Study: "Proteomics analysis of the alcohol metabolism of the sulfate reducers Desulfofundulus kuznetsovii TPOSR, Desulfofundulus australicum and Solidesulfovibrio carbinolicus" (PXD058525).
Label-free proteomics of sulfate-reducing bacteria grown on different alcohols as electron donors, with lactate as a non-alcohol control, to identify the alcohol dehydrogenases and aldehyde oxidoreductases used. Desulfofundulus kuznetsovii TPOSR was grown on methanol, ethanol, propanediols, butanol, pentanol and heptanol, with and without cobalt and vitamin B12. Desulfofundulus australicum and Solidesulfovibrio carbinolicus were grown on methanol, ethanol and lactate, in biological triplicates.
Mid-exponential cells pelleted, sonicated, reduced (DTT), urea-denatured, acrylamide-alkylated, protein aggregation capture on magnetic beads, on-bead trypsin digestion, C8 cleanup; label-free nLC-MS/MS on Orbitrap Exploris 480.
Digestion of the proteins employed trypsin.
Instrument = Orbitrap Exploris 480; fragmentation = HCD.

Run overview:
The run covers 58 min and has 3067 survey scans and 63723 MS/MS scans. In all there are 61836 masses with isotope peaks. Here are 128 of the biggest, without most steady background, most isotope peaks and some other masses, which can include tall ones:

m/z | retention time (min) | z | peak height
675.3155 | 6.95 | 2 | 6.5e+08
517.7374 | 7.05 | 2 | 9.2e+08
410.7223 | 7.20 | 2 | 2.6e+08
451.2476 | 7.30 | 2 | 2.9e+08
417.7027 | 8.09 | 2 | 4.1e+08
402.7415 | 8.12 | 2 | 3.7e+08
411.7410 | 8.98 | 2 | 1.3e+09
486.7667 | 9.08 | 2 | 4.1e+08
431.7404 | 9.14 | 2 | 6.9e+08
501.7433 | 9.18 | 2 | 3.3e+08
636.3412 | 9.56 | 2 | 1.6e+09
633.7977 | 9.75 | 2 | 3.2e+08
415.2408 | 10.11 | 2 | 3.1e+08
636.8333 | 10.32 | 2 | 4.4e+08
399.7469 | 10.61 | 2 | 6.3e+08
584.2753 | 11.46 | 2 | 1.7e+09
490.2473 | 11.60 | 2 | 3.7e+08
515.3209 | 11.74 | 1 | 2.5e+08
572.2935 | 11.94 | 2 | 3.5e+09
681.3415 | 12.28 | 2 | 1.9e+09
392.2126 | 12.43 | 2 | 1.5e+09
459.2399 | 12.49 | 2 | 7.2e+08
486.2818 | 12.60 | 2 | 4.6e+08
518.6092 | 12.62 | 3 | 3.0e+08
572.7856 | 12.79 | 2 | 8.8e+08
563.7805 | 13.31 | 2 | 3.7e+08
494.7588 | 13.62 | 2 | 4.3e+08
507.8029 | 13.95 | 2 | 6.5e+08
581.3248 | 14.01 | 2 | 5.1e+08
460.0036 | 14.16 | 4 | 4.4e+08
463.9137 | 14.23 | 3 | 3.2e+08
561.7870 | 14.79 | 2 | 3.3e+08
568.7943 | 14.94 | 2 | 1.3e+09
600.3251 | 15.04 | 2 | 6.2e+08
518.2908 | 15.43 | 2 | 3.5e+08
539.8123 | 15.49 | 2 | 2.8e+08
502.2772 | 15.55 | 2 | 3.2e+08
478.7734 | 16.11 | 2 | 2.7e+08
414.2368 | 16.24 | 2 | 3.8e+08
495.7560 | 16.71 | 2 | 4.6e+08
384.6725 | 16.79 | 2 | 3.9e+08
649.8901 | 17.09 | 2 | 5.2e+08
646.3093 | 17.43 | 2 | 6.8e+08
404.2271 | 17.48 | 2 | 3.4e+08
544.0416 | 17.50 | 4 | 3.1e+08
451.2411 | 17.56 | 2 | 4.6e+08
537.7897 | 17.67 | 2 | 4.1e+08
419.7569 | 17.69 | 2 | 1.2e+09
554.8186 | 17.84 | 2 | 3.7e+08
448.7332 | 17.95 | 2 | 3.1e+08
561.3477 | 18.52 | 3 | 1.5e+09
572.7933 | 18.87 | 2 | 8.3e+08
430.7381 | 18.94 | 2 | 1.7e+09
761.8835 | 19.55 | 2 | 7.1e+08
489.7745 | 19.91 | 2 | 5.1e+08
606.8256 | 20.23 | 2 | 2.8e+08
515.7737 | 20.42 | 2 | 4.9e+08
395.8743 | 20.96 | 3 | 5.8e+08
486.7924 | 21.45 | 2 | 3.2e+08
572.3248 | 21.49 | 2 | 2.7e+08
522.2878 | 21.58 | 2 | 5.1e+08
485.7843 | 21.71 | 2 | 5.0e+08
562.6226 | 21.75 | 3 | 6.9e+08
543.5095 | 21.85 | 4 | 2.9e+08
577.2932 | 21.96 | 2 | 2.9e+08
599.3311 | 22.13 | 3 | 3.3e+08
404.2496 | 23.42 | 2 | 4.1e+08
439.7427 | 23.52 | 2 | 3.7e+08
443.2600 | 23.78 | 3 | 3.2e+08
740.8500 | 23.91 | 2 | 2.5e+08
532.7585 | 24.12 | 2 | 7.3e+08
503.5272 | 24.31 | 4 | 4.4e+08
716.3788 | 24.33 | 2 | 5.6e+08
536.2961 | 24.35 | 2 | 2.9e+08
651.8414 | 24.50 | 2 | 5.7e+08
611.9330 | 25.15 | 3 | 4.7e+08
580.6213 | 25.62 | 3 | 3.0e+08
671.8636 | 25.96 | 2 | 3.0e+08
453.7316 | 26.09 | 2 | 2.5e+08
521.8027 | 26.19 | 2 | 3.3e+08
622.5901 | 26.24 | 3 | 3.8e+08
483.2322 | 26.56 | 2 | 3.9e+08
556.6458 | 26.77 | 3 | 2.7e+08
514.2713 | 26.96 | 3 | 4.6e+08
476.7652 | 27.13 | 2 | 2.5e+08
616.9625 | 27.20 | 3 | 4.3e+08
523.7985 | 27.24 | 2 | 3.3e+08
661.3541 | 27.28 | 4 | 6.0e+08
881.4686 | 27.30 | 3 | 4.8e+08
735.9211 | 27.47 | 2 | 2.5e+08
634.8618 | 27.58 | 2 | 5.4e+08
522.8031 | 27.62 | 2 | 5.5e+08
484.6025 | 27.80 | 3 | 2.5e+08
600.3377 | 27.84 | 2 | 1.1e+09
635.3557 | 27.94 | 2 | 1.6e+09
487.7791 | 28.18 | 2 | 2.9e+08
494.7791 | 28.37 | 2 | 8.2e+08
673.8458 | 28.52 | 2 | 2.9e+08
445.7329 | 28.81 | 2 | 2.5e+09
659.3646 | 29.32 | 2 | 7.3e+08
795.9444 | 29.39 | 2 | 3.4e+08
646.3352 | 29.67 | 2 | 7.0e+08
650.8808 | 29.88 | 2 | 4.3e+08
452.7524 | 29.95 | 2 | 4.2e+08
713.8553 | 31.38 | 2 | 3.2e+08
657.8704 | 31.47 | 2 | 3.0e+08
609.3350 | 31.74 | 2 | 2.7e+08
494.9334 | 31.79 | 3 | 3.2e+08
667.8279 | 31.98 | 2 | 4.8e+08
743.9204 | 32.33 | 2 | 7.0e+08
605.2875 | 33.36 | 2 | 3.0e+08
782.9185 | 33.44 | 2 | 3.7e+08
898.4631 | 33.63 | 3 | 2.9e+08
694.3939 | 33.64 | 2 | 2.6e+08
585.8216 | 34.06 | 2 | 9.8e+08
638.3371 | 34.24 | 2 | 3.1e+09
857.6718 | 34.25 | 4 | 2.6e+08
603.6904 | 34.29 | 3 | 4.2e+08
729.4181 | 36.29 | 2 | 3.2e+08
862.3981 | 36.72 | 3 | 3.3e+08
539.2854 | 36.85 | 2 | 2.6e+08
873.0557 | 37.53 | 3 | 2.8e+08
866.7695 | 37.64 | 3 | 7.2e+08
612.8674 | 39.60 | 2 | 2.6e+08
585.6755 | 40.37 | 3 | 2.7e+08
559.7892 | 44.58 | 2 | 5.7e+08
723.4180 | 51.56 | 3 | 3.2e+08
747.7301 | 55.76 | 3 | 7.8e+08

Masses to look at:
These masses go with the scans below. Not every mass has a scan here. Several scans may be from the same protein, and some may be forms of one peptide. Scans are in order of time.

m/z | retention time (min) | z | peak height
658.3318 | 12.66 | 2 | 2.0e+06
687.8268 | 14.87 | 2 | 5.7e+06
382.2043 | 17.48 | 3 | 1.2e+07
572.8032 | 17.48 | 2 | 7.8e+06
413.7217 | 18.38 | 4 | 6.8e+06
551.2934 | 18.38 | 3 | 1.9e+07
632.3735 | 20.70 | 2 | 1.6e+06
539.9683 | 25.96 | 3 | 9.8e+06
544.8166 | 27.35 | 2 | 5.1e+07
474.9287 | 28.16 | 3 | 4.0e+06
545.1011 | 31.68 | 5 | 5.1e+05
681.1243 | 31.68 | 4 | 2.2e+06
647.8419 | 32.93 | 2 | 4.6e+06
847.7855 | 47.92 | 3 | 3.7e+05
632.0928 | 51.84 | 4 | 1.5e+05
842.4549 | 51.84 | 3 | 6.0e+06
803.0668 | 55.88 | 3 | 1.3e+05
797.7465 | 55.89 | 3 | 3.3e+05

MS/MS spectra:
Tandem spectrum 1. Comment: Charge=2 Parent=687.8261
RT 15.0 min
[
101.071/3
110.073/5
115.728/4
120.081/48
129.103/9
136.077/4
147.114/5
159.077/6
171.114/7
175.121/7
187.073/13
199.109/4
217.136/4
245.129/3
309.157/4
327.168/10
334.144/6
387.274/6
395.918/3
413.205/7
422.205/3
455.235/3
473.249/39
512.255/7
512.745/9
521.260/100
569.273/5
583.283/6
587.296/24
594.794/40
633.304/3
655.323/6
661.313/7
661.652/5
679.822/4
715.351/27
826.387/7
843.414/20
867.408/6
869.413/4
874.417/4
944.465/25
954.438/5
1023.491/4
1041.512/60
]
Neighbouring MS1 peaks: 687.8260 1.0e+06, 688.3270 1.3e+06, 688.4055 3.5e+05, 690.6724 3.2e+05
Matched peaks:
Q immonium: 101.071
F immonium: 120.081
a2: 159.077
internal PT-CO: 171.114
y1: 175.121
b2: 187.073
internal PT: 199.109
internal FP-CO: 217.136
internal FP: 245.129
internal PTQ-H2O: 309.157
internal PTQ: 327.168
b3: 334.144
y8-H2O²⁺: 413.205
y8²⁺: 422.205
y5-H2O: 455.235
y5: 473.249
y10-H2O²⁺: 512.255
y10-NH3²⁺: 512.745
y10²⁺: 521.260
y6-H2O: 569.273
y6: 587.296
y11²⁺: 594.794
y7: 715.351
y8-NH3: 826.387
y8: 843.414
y9: 944.465
y10-H2O: 1023.491
y10: 1041.512
Ranking:
#1 GEFPTQQNPGSGR, 99%
From: Adenylosuccinate synthetase (purA, A0A4P6HPE7, Solidesulfovibrio carbinolicus)

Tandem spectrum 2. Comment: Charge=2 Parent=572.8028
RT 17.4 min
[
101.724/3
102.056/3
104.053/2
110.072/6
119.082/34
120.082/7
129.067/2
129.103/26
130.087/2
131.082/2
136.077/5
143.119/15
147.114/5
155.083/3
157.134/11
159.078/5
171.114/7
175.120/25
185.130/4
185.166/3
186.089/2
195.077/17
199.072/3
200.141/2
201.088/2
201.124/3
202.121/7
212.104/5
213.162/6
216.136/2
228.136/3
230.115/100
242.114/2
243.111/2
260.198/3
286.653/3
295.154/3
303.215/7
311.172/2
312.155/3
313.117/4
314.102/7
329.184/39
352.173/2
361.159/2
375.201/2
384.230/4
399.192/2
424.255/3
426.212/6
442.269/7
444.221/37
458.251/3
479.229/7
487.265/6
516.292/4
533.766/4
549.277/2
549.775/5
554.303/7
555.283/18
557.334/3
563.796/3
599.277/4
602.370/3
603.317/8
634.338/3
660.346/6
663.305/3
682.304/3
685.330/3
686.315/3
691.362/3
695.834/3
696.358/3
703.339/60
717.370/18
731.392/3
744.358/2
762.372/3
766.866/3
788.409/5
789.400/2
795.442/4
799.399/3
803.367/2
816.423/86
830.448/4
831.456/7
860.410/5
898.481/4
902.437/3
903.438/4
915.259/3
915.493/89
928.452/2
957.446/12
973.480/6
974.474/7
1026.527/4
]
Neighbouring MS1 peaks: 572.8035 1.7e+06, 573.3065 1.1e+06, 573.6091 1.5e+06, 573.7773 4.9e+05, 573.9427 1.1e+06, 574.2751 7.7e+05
Matched peaks:
M immonium: 104.053
H immonium: 110.072
Y immonium: 136.077
y1: 175.120
internal VI-CO: 185.166
internal QV-CO: 200.141
a2: 202.121
b2-H2O: 212.104
internal VI: 213.162
internal QV: 228.136
b2: 230.115
y4²⁺: 286.653
y2-NH3: 295.154
b3-H2O: 311.172
b3-NH3: 312.155
b3: 329.184
y5²⁺: 352.173
b4-H2O: 424.255
b4: 442.269
y7²⁺: 458.251
precursor-H2O²⁺: 563.796
y5-NH3: 686.315
y5: 703.339
y6-NH3: 799.399
y6: 816.423
y7: 915.493
y8-NH3: 1026.527
Ranking:
#1 TQVIMPYHR, 99%
From: Adenylosuccinate synthetase (purA, A0A4P6HPE7, Solidesulfovibrio carbinolicus)

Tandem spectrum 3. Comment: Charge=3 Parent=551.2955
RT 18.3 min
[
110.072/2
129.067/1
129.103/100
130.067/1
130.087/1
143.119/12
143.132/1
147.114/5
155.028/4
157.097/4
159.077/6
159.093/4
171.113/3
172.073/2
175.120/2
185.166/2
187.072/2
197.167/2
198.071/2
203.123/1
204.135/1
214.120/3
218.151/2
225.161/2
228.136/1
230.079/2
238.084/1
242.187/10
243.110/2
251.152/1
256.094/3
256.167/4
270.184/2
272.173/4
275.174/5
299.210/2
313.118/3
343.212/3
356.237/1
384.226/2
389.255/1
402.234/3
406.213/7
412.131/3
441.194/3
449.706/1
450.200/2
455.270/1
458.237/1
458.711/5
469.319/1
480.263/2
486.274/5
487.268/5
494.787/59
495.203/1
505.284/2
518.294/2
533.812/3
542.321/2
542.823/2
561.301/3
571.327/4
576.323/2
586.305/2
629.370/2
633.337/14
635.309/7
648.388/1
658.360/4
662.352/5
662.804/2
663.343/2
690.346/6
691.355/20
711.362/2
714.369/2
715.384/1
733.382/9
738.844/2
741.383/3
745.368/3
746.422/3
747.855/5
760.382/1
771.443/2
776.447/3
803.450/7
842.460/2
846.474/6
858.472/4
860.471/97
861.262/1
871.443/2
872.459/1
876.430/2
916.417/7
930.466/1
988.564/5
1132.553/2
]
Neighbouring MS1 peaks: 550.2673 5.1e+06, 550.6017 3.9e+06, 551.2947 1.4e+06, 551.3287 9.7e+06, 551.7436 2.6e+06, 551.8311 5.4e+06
Matched peaks:
H immonium: 110.072
y1-H2O: 129.103
y1-NH3: 130.087
a2: 143.119
y1: 147.114
W immonium: 159.093
b2: 171.113
y2: 204.135
a3: 242.187
b3: 270.184
y4: 389.255
y5: 518.294
y12²⁺: 635.309
b7: 648.388
y7: 690.346
y14²⁺: 741.383
b8: 776.447
y8: 876.430
y11: 1132.553
Ranking:
#1 GIVIHGAQWGDEGKGK, 90%
From: Adenylosuccinate synthetase (purA, A0A4P6HPE7, Solidesulfovibrio carbinolicus)

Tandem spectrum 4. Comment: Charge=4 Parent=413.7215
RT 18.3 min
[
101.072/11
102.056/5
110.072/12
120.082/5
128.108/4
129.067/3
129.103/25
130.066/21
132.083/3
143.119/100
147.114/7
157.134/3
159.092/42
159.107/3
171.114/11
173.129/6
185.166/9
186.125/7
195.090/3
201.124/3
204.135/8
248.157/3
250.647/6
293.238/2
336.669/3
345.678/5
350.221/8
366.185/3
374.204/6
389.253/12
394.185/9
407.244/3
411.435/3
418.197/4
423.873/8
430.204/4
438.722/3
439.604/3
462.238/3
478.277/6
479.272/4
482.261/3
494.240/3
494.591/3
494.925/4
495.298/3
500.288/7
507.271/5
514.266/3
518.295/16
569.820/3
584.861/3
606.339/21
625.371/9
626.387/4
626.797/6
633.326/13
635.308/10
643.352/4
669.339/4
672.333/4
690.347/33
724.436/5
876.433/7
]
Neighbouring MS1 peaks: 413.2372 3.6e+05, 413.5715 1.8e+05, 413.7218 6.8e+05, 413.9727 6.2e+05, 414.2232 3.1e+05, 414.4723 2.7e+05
The same neutral mass as scan 3, in a different charge state and at about the same time. The peaks in common include that scan's b2, y1, y2, y4, y5, y7, y8 and y12²⁺.
Matched peaks:
Q immonium: 101.072
E immonium: 102.056
H immonium: 110.072
internal GA: 129.067
y1-H2O: 129.103
a2: 143.119
y1: 147.114
W immonium: 159.092
b2: 171.114
y2-H2O: 186.125
internal HG: 195.090
y2: 204.135
y5-H2O²⁺: 250.647
y7-H2O²⁺: 336.669
y7²⁺: 345.678
internal VIH: 350.221
y4: 389.253
internal HGAQ: 394.185
internal VIHG: 407.244
y12³⁺: 423.873
y8-NH3²⁺: 430.204
y8²⁺: 438.722
y14³⁺: 494.591
y14³⁺ M+1: 494.925
y5-H2O: 500.288
y5: 518.295
y12-NH3²⁺: 626.797
y6: 633.326
y12²⁺: 635.308
y7-H2O: 672.333
y7: 690.347
y8: 876.433
Ranking:
#1 GIVIHGAQWGDEGKGK, 99%
From: Adenylosuccinate synthetase (purA, A0A4P6HPE7, Solidesulfovibrio carbinolicus)

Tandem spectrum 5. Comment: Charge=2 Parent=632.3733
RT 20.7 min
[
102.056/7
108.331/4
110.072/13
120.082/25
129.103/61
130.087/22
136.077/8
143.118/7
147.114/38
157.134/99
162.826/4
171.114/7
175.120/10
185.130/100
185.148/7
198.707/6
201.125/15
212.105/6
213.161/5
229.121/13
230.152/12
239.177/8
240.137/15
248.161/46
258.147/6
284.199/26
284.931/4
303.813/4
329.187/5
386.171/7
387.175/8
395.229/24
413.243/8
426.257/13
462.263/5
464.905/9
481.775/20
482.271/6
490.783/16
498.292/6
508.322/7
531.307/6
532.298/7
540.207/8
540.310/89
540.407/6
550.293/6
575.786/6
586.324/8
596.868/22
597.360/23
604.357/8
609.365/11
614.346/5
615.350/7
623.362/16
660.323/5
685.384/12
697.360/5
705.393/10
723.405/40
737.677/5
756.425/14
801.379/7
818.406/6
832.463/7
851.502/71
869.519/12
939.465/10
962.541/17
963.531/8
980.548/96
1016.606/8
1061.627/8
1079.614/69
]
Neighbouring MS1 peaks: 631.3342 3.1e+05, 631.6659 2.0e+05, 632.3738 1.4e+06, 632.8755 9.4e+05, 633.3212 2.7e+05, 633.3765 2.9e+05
Matched peaks:
E immonium: 102.056
F immonium: 120.082
y1-H2O: 129.103
y1-NH3: 130.087
y1: 147.114
a2: 157.134
b2: 185.130
internal VE-CO: 201.125
internal LV: 213.161
internal VE: 229.121
y2-H2O: 230.152
internal EK-H2O: 240.137
y2: 248.161
internal EK: 258.147
b3: 284.199
internal NTL: 329.187
y3: 395.229
b4: 413.243
y7²⁺: 426.257
y8-H2O²⁺: 481.775
y8-NH3²⁺: 482.271
y8²⁺: 490.783
y4: 508.322
y9-H2O²⁺: 531.307
y9²⁺: 540.310
y5: 609.365
precursor-H2O²⁺: 623.362
y6-H2O: 705.393
y6: 723.405
b7: 756.425
y7: 851.502
b8: 869.519
y8-H2O: 962.541
y8-NH3: 963.531
y8: 980.548
y9: 1079.614
Ranking:
#1 ALVEKNTLFTK, 99%
From: Adenylosuccinate synthetase (purA, A0A4P6HPE7, Solidesulfovibrio carbinolicus)

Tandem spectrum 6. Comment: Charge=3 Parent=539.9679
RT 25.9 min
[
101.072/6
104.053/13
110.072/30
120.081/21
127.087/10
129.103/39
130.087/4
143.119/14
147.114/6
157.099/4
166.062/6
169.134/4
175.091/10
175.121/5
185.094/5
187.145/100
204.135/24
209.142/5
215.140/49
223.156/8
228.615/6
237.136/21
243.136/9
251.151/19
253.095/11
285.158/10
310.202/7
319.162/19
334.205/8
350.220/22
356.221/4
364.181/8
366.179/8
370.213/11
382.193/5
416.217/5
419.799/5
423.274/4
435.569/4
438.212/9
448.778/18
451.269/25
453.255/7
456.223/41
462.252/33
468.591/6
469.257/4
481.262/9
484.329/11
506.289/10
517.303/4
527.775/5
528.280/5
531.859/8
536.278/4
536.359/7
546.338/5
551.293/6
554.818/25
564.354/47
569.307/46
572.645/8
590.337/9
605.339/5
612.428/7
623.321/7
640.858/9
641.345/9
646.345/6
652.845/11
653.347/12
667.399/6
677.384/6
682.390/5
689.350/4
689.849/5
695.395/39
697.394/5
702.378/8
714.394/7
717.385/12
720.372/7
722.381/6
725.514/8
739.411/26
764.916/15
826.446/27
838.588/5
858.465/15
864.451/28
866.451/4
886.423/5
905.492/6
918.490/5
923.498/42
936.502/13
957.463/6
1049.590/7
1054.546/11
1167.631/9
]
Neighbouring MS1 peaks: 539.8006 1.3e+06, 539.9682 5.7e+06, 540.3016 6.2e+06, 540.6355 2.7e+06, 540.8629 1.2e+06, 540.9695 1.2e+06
Matched peaks:
M immonium: 104.053
H immonium: 110.072
y1-H2O: 129.103
y1-NH3: 130.087
y1: 147.114
internal PS-CO: 157.099
internal PS: 185.094
a2: 187.145
y2: 204.135
internal VH-CO: 209.142
b2: 215.140
internal HL-CO: 223.156
y4²⁺: 228.615
internal VH: 237.136
internal HL: 251.151
internal HD: 253.095
y5²⁺: 285.158
y3: 319.162
internal IVH: 350.220
internal LHD: 366.179
y7²⁺: 370.213
internal HLM: 382.193
a4: 423.274
y12³⁺: 435.569
y4-H2O: 438.212
b4: 451.269
y4: 456.223
y9²⁺: 462.252
y13³⁺: 468.591
internal VHLM: 481.262
y10²⁺: 527.775
y10²⁺ M+1: 528.280
a5: 536.359
b5-H2O: 546.338
y5-H2O: 551.293
b5: 564.354
y5: 569.307
y12²⁺: 652.845
y12²⁺ M+1: 653.347
a6: 667.399
b6-H2O: 677.384
y6: 682.390
b6: 695.395
y13²⁺: 702.378
y7-NH3: 722.381
y7: 739.411
y8: 826.446
y9-H2O: 905.492
b9-H2O: 918.490
y9: 923.498
b9: 936.502
b10: 1049.590
y10: 1054.546
y11: 1167.631
Ranking:
#1 TIVHLMPSGILHDGK, 99%
From: Adenylosuccinate synthetase (purA, A0A4P6HPE7, Solidesulfovibrio carbinolicus)

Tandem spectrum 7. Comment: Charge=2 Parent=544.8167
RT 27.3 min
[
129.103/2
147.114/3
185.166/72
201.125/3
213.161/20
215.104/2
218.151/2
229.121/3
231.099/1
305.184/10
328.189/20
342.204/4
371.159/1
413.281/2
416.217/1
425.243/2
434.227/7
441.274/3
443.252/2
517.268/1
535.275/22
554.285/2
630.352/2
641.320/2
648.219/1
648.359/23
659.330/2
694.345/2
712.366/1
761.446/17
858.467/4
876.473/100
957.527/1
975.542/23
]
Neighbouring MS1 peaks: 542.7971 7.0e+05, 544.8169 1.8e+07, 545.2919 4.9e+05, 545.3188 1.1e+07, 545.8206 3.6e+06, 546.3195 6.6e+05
Matched peaks:
y1-H2O: 129.103
y1: 147.114
a2: 185.166
y2-NH3: 201.125
b2: 213.161
internal VD: 215.104
y2: 218.151
internal DL: 229.121
internal TE: 231.099
y3: 305.184
b3: 328.189
internal DLL: 342.204
a4: 413.281
y4-H2O: 416.217
y4: 434.227
b4: 441.274
internal DLLT: 443.252
y5-H2O: 517.268
y5: 535.275
y6-H2O: 630.352
y6: 648.359
y7: 761.446
y8-H2O: 858.467
y8: 876.473
y9-H2O: 957.527
y9: 975.542
Ranking:
#1 IVDLLTESAK, 99%
From: Adenylosuccinate synthetase (purA, A0A4P6HPE7, Solidesulfovibrio carbinolicus)

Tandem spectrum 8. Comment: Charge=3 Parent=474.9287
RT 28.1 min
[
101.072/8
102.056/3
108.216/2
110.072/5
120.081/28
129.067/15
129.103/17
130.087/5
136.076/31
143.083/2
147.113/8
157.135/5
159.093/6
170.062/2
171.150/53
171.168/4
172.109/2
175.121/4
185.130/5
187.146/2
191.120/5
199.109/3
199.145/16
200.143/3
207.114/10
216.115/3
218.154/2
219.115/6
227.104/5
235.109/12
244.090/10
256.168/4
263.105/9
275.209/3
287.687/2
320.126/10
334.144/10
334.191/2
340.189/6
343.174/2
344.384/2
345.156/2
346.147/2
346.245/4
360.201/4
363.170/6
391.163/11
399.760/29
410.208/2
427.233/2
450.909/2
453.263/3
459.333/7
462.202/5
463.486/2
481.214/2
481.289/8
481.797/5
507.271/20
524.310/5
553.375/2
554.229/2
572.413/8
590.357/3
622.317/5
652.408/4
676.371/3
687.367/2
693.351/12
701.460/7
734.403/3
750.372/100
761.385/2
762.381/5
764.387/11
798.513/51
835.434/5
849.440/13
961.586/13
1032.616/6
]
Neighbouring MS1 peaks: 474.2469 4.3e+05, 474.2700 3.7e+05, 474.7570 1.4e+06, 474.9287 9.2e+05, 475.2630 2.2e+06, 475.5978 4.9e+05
Matched peaks:
a2: 101.072
E immonium: 102.056
F immonium: 120.081
b2: 129.067
y1-H2O: 129.103
y1-NH3: 130.087
Y immonium: 136.076
y1: 147.113
b3: 244.090
y2: 275.209
internal GDF: 320.126
internal DFA: 334.144
internal PEL: 340.189
y3: 346.245
a4: 363.170
b4: 391.163
y7²⁺: 399.760
y4: 459.333
b5: 462.202
y8²⁺: 481.289
internal PELLA: 524.310
y5: 572.413
internal PELLAK: 652.408
y12²⁺: 676.371
y6: 701.460
y7: 798.513
y8: 961.586
y9: 1032.616
Ranking:
#1 AGDFAYPELLAKK, 99%
From: Adenylosuccinate synthetase (purA, A0A4P6HPE7, Solidesulfovibrio carbinolicus)

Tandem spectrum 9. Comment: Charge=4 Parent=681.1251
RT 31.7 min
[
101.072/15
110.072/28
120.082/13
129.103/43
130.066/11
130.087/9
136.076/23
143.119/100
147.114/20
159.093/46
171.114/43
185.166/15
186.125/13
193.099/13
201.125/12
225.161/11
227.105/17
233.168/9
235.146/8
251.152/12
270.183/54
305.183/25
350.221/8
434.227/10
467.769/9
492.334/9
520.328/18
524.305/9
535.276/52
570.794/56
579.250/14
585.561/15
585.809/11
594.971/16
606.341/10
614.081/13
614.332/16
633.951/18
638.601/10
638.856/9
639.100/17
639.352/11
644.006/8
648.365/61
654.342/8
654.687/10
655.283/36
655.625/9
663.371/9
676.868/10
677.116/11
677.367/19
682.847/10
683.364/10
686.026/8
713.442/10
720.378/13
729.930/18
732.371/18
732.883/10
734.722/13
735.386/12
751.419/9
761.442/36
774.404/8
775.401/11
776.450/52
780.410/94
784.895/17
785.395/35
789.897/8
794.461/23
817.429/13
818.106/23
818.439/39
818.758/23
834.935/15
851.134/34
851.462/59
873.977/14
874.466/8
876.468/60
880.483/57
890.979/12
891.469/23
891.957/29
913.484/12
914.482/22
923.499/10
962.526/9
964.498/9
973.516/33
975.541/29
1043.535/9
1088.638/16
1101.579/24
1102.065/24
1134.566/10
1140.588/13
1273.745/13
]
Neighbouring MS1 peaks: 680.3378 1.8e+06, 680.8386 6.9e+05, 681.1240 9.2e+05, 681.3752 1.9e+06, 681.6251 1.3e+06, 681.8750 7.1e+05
Relative to scan 3, this peptide measures about 1069.61 Da heavier. The peaks in common include scan 3's b2, b3, b8 and y1. Shifted by that mass: that scan's y2 to 1273.745 (y12 here).
Matched peaks:
Q immonium: 101.072
H immonium: 110.072
y1-H2O: 129.103
y1-NH3: 130.087
a2: 143.119
y1: 147.114
W immonium: 159.093
b2: 171.114
internal GK: 186.125
y2-NH3: 201.125
internal IH: 251.152
b3: 270.183
y3: 305.183
internal VIH: 350.221
y4: 434.227
a5: 492.334
b5: 520.328
y5: 535.276
y24⁴⁺: 638.601
y24⁴⁺ M+1: 638.856
y6: 648.365
b19³⁺: 654.342
precursor-NH3⁴⁺: 676.868
precursor-NH3⁴⁺ M+1: 677.116
precursor-NH3⁴⁺ M+2: 677.367
y14²⁺: 729.930
y21³⁺: 734.722
y7: 761.442
b8: 776.450
y22³⁺: 780.410
y15²⁺: 794.461
b16²⁺: 817.429
y23³⁺: 818.106
y23³⁺ M+1: 818.439
y24³⁺: 851.134
y24³⁺ M+1: 851.462
b17²⁺: 873.977
y8: 876.468
y17²⁺: 880.483
b18²⁺: 923.499
b9: 962.526
y18²⁺: 973.516
y9: 975.541
y10: 1088.638
y21²⁺: 1101.579
b11: 1134.566
y12: 1273.745
Ranking:
#1 GIVIHGAQWGDEGKGKIVDLLTESAK, 99%
From: Adenylosuccinate synthetase (purA, A0A4P6HPE7, Solidesulfovibrio carbinolicus)

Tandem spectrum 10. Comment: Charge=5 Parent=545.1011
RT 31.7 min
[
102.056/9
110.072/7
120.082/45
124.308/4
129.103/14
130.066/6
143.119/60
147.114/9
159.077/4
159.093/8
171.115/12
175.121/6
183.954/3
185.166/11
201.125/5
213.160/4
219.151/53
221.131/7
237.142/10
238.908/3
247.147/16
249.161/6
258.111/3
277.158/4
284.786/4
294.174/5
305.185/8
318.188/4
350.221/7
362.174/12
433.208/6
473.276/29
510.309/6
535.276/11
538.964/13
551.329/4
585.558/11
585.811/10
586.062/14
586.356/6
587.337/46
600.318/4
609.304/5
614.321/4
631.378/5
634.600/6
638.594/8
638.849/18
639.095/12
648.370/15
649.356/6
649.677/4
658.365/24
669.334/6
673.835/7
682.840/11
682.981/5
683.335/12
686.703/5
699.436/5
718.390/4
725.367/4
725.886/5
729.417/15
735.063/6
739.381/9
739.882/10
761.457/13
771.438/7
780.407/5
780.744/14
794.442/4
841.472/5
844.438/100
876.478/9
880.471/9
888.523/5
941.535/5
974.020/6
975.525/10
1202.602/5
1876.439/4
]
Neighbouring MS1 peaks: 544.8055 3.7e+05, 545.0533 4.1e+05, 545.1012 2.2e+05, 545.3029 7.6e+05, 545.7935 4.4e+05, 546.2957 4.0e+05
Same neutral mass as scan 9, at another charge and at about the same time. The peaks in common include that scan's y5, y6, y7, y8, y9, y15²⁺, y17²⁺ and y22³⁺.
Matched peaks:
E immonium: 102.056
H immonium: 110.072
y1-H2O: 129.103
a2: 143.119
y1: 147.114
W immonium: 159.093
b2: 171.115
y2-NH3: 201.125
y3: 305.185
y5: 535.276
y6: 648.370
y18³⁺: 649.356
y7: 761.457
y22³⁺: 780.407
y22³⁺ M+1: 780.744
y15²⁺: 794.442
y8: 876.478
y17²⁺: 880.471
y9: 975.525
Ranking:
#1 GIVIHGAQWGDEGKGKIVDLLTESAK, 90%
From: Adenylosuccinate synthetase (purA, A0A4P6HPE7, Solidesulfovibrio carbinolicus)

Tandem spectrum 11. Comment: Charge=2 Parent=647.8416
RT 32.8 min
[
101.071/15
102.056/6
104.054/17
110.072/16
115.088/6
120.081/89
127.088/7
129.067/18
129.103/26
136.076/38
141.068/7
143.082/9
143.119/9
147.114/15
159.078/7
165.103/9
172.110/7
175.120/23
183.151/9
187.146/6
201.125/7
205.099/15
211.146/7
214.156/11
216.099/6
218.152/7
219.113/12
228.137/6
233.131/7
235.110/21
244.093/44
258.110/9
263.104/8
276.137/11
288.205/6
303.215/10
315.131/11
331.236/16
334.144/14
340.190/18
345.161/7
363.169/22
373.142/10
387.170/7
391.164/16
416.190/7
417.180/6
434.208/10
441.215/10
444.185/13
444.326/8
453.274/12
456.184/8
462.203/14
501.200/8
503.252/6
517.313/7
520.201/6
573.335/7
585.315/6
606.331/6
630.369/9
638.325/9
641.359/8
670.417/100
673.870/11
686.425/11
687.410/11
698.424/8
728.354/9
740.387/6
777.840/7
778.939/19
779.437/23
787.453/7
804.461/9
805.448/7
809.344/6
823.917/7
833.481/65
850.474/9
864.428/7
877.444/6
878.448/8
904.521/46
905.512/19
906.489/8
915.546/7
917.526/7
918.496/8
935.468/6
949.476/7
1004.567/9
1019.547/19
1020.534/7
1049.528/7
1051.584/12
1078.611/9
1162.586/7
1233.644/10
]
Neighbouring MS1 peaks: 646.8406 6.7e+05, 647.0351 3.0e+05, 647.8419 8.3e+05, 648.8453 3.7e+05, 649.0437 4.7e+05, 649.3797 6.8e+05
Against scan 8, the neutral mass is about 128.10 Da lighter. Shared peaks include that scan's b2, b3, b4, b5 and y1. Moved by the same mass: scan 8's y3 to 218.152 (y2 here), y4 to 331.236 (y3 here), y5 to 444.326 (y4 here), y7 to 670.417 (y6 here), y8 to 833.481 (y7 here).
Matched peaks:
a2: 101.071
E immonium: 102.056
F immonium: 120.081
b2: 129.067
y1-H2O: 129.103
Y immonium: 136.076
y1: 147.114
y2-NH3: 201.125
a3: 216.099
y2: 218.152
b3: 244.093
y3: 331.236
internal DFA: 334.144
internal PEL: 340.190
a4: 363.169
b4: 391.164
a5: 434.208
b5-H2O: 444.185
y4: 444.326
internal PELL: 453.274
b5: 462.203
internal YPEL: 503.252
y6: 670.417
y7: 833.481
y8: 904.521
y9: 1051.584
Ranking:
#1 AGDFAYPELLAK, 99%
From: Adenylosuccinate synthetase (purA, A0A4P6HPE7, Solidesulfovibrio carbinolicus)

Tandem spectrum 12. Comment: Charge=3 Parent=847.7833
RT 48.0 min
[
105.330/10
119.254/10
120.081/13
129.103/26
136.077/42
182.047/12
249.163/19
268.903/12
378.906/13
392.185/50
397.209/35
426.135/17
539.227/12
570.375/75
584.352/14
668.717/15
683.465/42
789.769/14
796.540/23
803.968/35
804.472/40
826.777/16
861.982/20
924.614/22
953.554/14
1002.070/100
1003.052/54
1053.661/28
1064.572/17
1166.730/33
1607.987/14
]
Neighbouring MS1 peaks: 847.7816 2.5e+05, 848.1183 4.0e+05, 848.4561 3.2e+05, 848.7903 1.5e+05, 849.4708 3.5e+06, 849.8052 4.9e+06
Matched peaks:
Y immonium: 136.077
a2: 249.163
b3: 392.185
internal PALD: 397.209
internal YDM[Oxidation]: 426.135
b4: 539.227
y5: 570.375
y6: 683.465
y7: 796.540
y14²⁺: 803.968
y14²⁺ M+1: 804.472
y8: 924.614
y17²⁺: 953.554
y18²⁺: 1002.070
y9: 1053.661
y10: 1166.730
Ranking:
#1 LYDM[Oxidation]PALDPDEVLEQILPVAKR, 90%
From: Adenylosuccinate synthetase (purA, A0A4P6HPE7, Solidesulfovibrio carbinolicus)

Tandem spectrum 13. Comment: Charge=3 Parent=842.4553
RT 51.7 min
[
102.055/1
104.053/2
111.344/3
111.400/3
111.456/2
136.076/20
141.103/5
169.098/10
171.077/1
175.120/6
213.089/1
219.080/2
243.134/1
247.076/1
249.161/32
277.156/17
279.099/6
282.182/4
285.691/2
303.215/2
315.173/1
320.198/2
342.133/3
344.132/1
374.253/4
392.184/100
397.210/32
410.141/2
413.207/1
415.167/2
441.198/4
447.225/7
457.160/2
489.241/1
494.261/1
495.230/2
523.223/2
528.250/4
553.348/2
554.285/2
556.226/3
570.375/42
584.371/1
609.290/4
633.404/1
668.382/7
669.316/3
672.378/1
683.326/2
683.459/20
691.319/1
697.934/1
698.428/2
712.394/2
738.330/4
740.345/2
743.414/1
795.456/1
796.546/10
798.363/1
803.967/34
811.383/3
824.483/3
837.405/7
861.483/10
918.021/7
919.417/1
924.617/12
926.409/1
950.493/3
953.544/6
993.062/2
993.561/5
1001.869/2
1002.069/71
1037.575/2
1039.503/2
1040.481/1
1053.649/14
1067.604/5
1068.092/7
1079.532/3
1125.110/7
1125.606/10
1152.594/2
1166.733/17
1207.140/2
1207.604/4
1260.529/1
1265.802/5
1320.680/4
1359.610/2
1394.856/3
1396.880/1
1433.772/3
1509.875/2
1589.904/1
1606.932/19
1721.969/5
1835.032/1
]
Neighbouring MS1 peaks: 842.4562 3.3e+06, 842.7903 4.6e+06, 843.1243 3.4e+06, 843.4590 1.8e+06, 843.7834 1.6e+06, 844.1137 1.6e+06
Compared with scan 12, this peptide measures about 15.98 Da lighter. The peaks in common include scan 12's y5, y6, y7, y9, y10, y14²⁺, y17²⁺ and y18²⁺.
Matched peaks:
E immonium: 102.055
M immonium: 104.053
Y immonium: 136.076
internal PA-CO: 141.103
internal PA: 169.098
y1: 175.120
internal DP: 213.089
internal DM-CO: 219.080
internal LE: 243.134
internal DM: 247.076
a2: 249.161
b2: 277.156
internal YD: 279.099
internal PAL: 282.182
y5²⁺: 285.691
y2: 303.215
internal PDE: 342.133
internal DMP: 344.132
y3: 374.253
b3: 392.184
internal PALD: 397.210
internal YDM: 410.141
internal DMPA: 415.167
internal LDPD: 441.198
internal DPDE: 457.160
internal PALDP: 494.261
a4: 495.230
b4: 523.223
y5-NH3: 553.348
internal PDEVL: 554.285
y5: 570.375
internal PALDPD: 609.290
y11²⁺: 633.404
internal PDEVLE: 683.326
y6: 683.459
b6: 691.319
y12²⁺: 697.934
y14-NH3²⁺: 795.456
y7: 796.546
y14²⁺: 803.967
y15²⁺: 861.483
y16²⁺: 918.021
b8: 919.417
y17²⁺: 953.544
y18-H2O²⁺: 993.062
y18-NH3²⁺: 993.561
y18²⁺: 1002.069
y9: 1053.649
y20²⁺: 1125.110
y20²⁺ M+1: 1125.606
y10: 1166.733
y11: 1265.802
b12: 1359.610
y12: 1394.856
y13: 1509.875
y14-NH3: 1589.904
y14: 1606.932
y15: 1721.969
y16: 1835.032
Ranking:
#1 LYDMPALDPDEVLEQILPVAKR, 99%
From: Adenylosuccinate synthetase (purA, A0A4P6HPE7, Solidesulfovibrio carbinolicus)

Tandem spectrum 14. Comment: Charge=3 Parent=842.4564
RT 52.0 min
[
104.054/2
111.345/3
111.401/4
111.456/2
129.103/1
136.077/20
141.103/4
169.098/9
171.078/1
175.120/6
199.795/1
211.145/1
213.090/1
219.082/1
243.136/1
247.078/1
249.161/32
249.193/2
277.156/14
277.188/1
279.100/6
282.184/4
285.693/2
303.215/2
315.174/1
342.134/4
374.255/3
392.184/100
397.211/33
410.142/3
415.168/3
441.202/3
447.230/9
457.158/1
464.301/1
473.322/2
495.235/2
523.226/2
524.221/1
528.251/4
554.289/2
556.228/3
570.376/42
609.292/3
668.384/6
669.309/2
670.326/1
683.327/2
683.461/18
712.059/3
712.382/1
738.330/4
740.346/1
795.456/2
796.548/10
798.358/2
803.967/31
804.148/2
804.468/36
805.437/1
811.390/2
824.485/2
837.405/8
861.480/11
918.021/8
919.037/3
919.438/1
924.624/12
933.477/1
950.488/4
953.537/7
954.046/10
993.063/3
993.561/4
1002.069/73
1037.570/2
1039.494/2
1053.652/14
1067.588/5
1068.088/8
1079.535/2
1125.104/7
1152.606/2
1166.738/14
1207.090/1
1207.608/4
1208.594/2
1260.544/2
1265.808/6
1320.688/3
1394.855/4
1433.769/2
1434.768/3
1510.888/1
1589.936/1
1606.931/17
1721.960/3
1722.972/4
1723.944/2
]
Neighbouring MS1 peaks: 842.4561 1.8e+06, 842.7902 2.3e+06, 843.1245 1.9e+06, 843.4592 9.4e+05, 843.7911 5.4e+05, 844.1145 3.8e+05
Same precursor as scan 13 and at about the same time. Recurring here: scan 13's y14, y14²⁺, y15, y15²⁺, y16²⁺, y17²⁺, y18²⁺ and y20²⁺.
Matched peaks:
M immonium: 104.054
Y immonium: 136.077
internal PA-CO: 141.103
internal PA: 169.098
y1: 175.120
internal LP: 211.145
internal DP: 213.090
internal DM-CO: 219.082
internal LE: 243.136
internal DM: 247.078
a2: 249.161
b2: 277.156
internal YD: 279.100
internal PAL: 282.184
y5²⁺: 285.693
y2: 303.215
internal PDE: 342.134
y3: 374.255
b3: 392.184
internal PALD: 397.211
internal YDM: 410.142
internal DMPA: 415.168
internal LDPD: 441.202
internal DPDE: 457.158
y4: 473.322
b4: 523.226
internal PDEVL: 554.289
y5: 570.376
internal PALDPD: 609.292
internal PDEVLE: 683.327
y6: 683.461
y19³⁺: 712.059
y14-NH3²⁺: 795.456
y7: 796.548
y14²⁺: 803.967
y14²⁺ M+1: 804.468
y15²⁺: 861.480
y16²⁺: 918.021
b8: 919.438
y17²⁺: 953.537
y17²⁺ M+1: 954.046
y18-H2O²⁺: 993.063
y18-NH3²⁺: 993.561
y18²⁺: 1002.069
y9: 1053.652
y19²⁺: 1067.588
y19²⁺ M+1: 1068.088
y20²⁺: 1125.104
y10: 1166.738
b11: 1260.544
y11: 1265.808
y12: 1394.855
y14: 1606.931
y15: 1721.960
y15 M+1: 1722.972
Ranking:
#1 LYDMPALDPDEVLEQILPVAKR, 99%
From: Adenylosuccinate synthetase (purA, A0A4P6HPE7, Solidesulfovibrio carbinolicus)

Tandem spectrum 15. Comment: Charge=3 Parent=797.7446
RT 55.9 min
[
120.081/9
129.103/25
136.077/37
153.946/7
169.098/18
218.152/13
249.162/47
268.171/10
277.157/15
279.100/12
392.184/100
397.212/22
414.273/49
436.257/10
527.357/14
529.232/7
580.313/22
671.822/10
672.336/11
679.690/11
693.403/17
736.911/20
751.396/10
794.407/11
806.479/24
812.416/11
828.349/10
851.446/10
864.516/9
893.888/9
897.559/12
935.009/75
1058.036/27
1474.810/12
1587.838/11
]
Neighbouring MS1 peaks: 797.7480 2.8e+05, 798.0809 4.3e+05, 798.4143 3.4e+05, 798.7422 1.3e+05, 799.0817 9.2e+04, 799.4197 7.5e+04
Matched peaks:
y1-H2O: 129.103
Y immonium: 136.077
internal PA: 169.098
y2: 218.152
a2: 249.162
b2: 277.157
internal YD: 279.100
b3: 392.184
internal PALD: 397.212
y4: 414.273
y5: 527.357
y13²⁺: 736.911
y14²⁺: 794.407
y8: 897.559
y17²⁺: 935.009
y19²⁺: 1058.036
y14: 1587.838
Ranking:
#1 LYDMPALDPDEVLEQILPVAK with a sodium ion in place of a proton (+21.982 Da) (unlocalised), 40%
From: Adenylosuccinate synthetase (purA, A0A4P6HPE7, Solidesulfovibrio carbinolicus), if the peptide is right

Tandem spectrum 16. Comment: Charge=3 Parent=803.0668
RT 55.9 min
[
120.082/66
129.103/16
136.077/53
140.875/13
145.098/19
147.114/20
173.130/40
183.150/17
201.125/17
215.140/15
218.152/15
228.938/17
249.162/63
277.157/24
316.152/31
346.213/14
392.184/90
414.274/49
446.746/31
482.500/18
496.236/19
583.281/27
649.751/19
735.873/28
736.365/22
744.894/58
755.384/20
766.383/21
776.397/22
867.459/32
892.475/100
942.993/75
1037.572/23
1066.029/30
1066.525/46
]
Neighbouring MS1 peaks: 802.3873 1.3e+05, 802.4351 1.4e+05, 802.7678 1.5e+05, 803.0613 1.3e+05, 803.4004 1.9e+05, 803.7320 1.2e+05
Matched peaks:
y1-H2O: 129.103
Y immonium: 136.077
y1: 147.114
y2-NH3: 201.125
y2: 218.152
a2: 249.162
b2: 277.157
b3: 392.184
y4: 414.274
y13²⁺: 744.894
y17²⁺: 942.993
y19²⁺: 1066.029
y19²⁺ M+1: 1066.525
Ranking:
#1 LYDMPALDPDEVLEQILPVAK with a calcium ion in place of two protons (+37.947 Da) (unlocalised), 40%
From: Adenylosuccinate synthetase (purA, A0A4P6HPE7, Solidesulfovibrio carbinolicus), if the peptide is right

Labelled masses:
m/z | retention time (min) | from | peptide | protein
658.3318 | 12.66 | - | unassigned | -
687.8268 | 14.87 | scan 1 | GEFPTQQNPGSGR | purA
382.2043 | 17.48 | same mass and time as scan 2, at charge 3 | TQVIMPYHR | purA
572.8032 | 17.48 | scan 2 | TQVIMPYHR | purA
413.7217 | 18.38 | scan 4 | GIVIHGAQWGDEGKGK | purA
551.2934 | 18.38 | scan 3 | GIVIHGAQWGDEGKGK | purA
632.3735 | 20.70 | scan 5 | ALVEKNTLFTK | purA
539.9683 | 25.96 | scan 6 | TIVHLMPSGILHDGK | purA
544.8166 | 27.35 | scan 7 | IVDLLTESAK | purA
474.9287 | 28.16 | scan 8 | AGDFAYPELLAKK | purA
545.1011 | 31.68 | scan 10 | GIVIHGAQWGDEGKGKIVDLLTESAK | purA
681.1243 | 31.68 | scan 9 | GIVIHGAQWGDEGKGKIVDLLTESAK | purA
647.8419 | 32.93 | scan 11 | AGDFAYPELLAK | purA
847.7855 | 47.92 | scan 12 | LYDM[Oxidation]PALDPDEVLEQILPVAKR | purA
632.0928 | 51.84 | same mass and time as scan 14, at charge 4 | LYDMPALDPDEVLEQILPVAKR | purA
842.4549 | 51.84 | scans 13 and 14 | LYDMPALDPDEVLEQILPVAKR | purA
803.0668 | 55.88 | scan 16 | LYDMPALDPDEVLEQILPVAK with a calcium ion in place of two protons (+37.947 Da) (unlocalised) (only a guess) | purA, if the peptide is right
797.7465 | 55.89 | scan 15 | LYDMPALDPDEVLEQILPVAK with a sodium ion in place of a proton (+21.982 Da); the site is not settled (only a guess) | purA, if the peptide is right

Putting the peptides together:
- Scans 1, 2, 3, 4, 5, 6, 7, 8, 9, 10, 11, 12, 13 and 14: 10 peptides of Adenylosuccinate synthetase (purA, A0A4P6HPE7, Solidesulfovibrio carbinolicus). These scans cover residues 2-40, 62-76, 116-124, 161-173 and 177-209 of its 438 residues. Scans 15 and 16 may belong here too.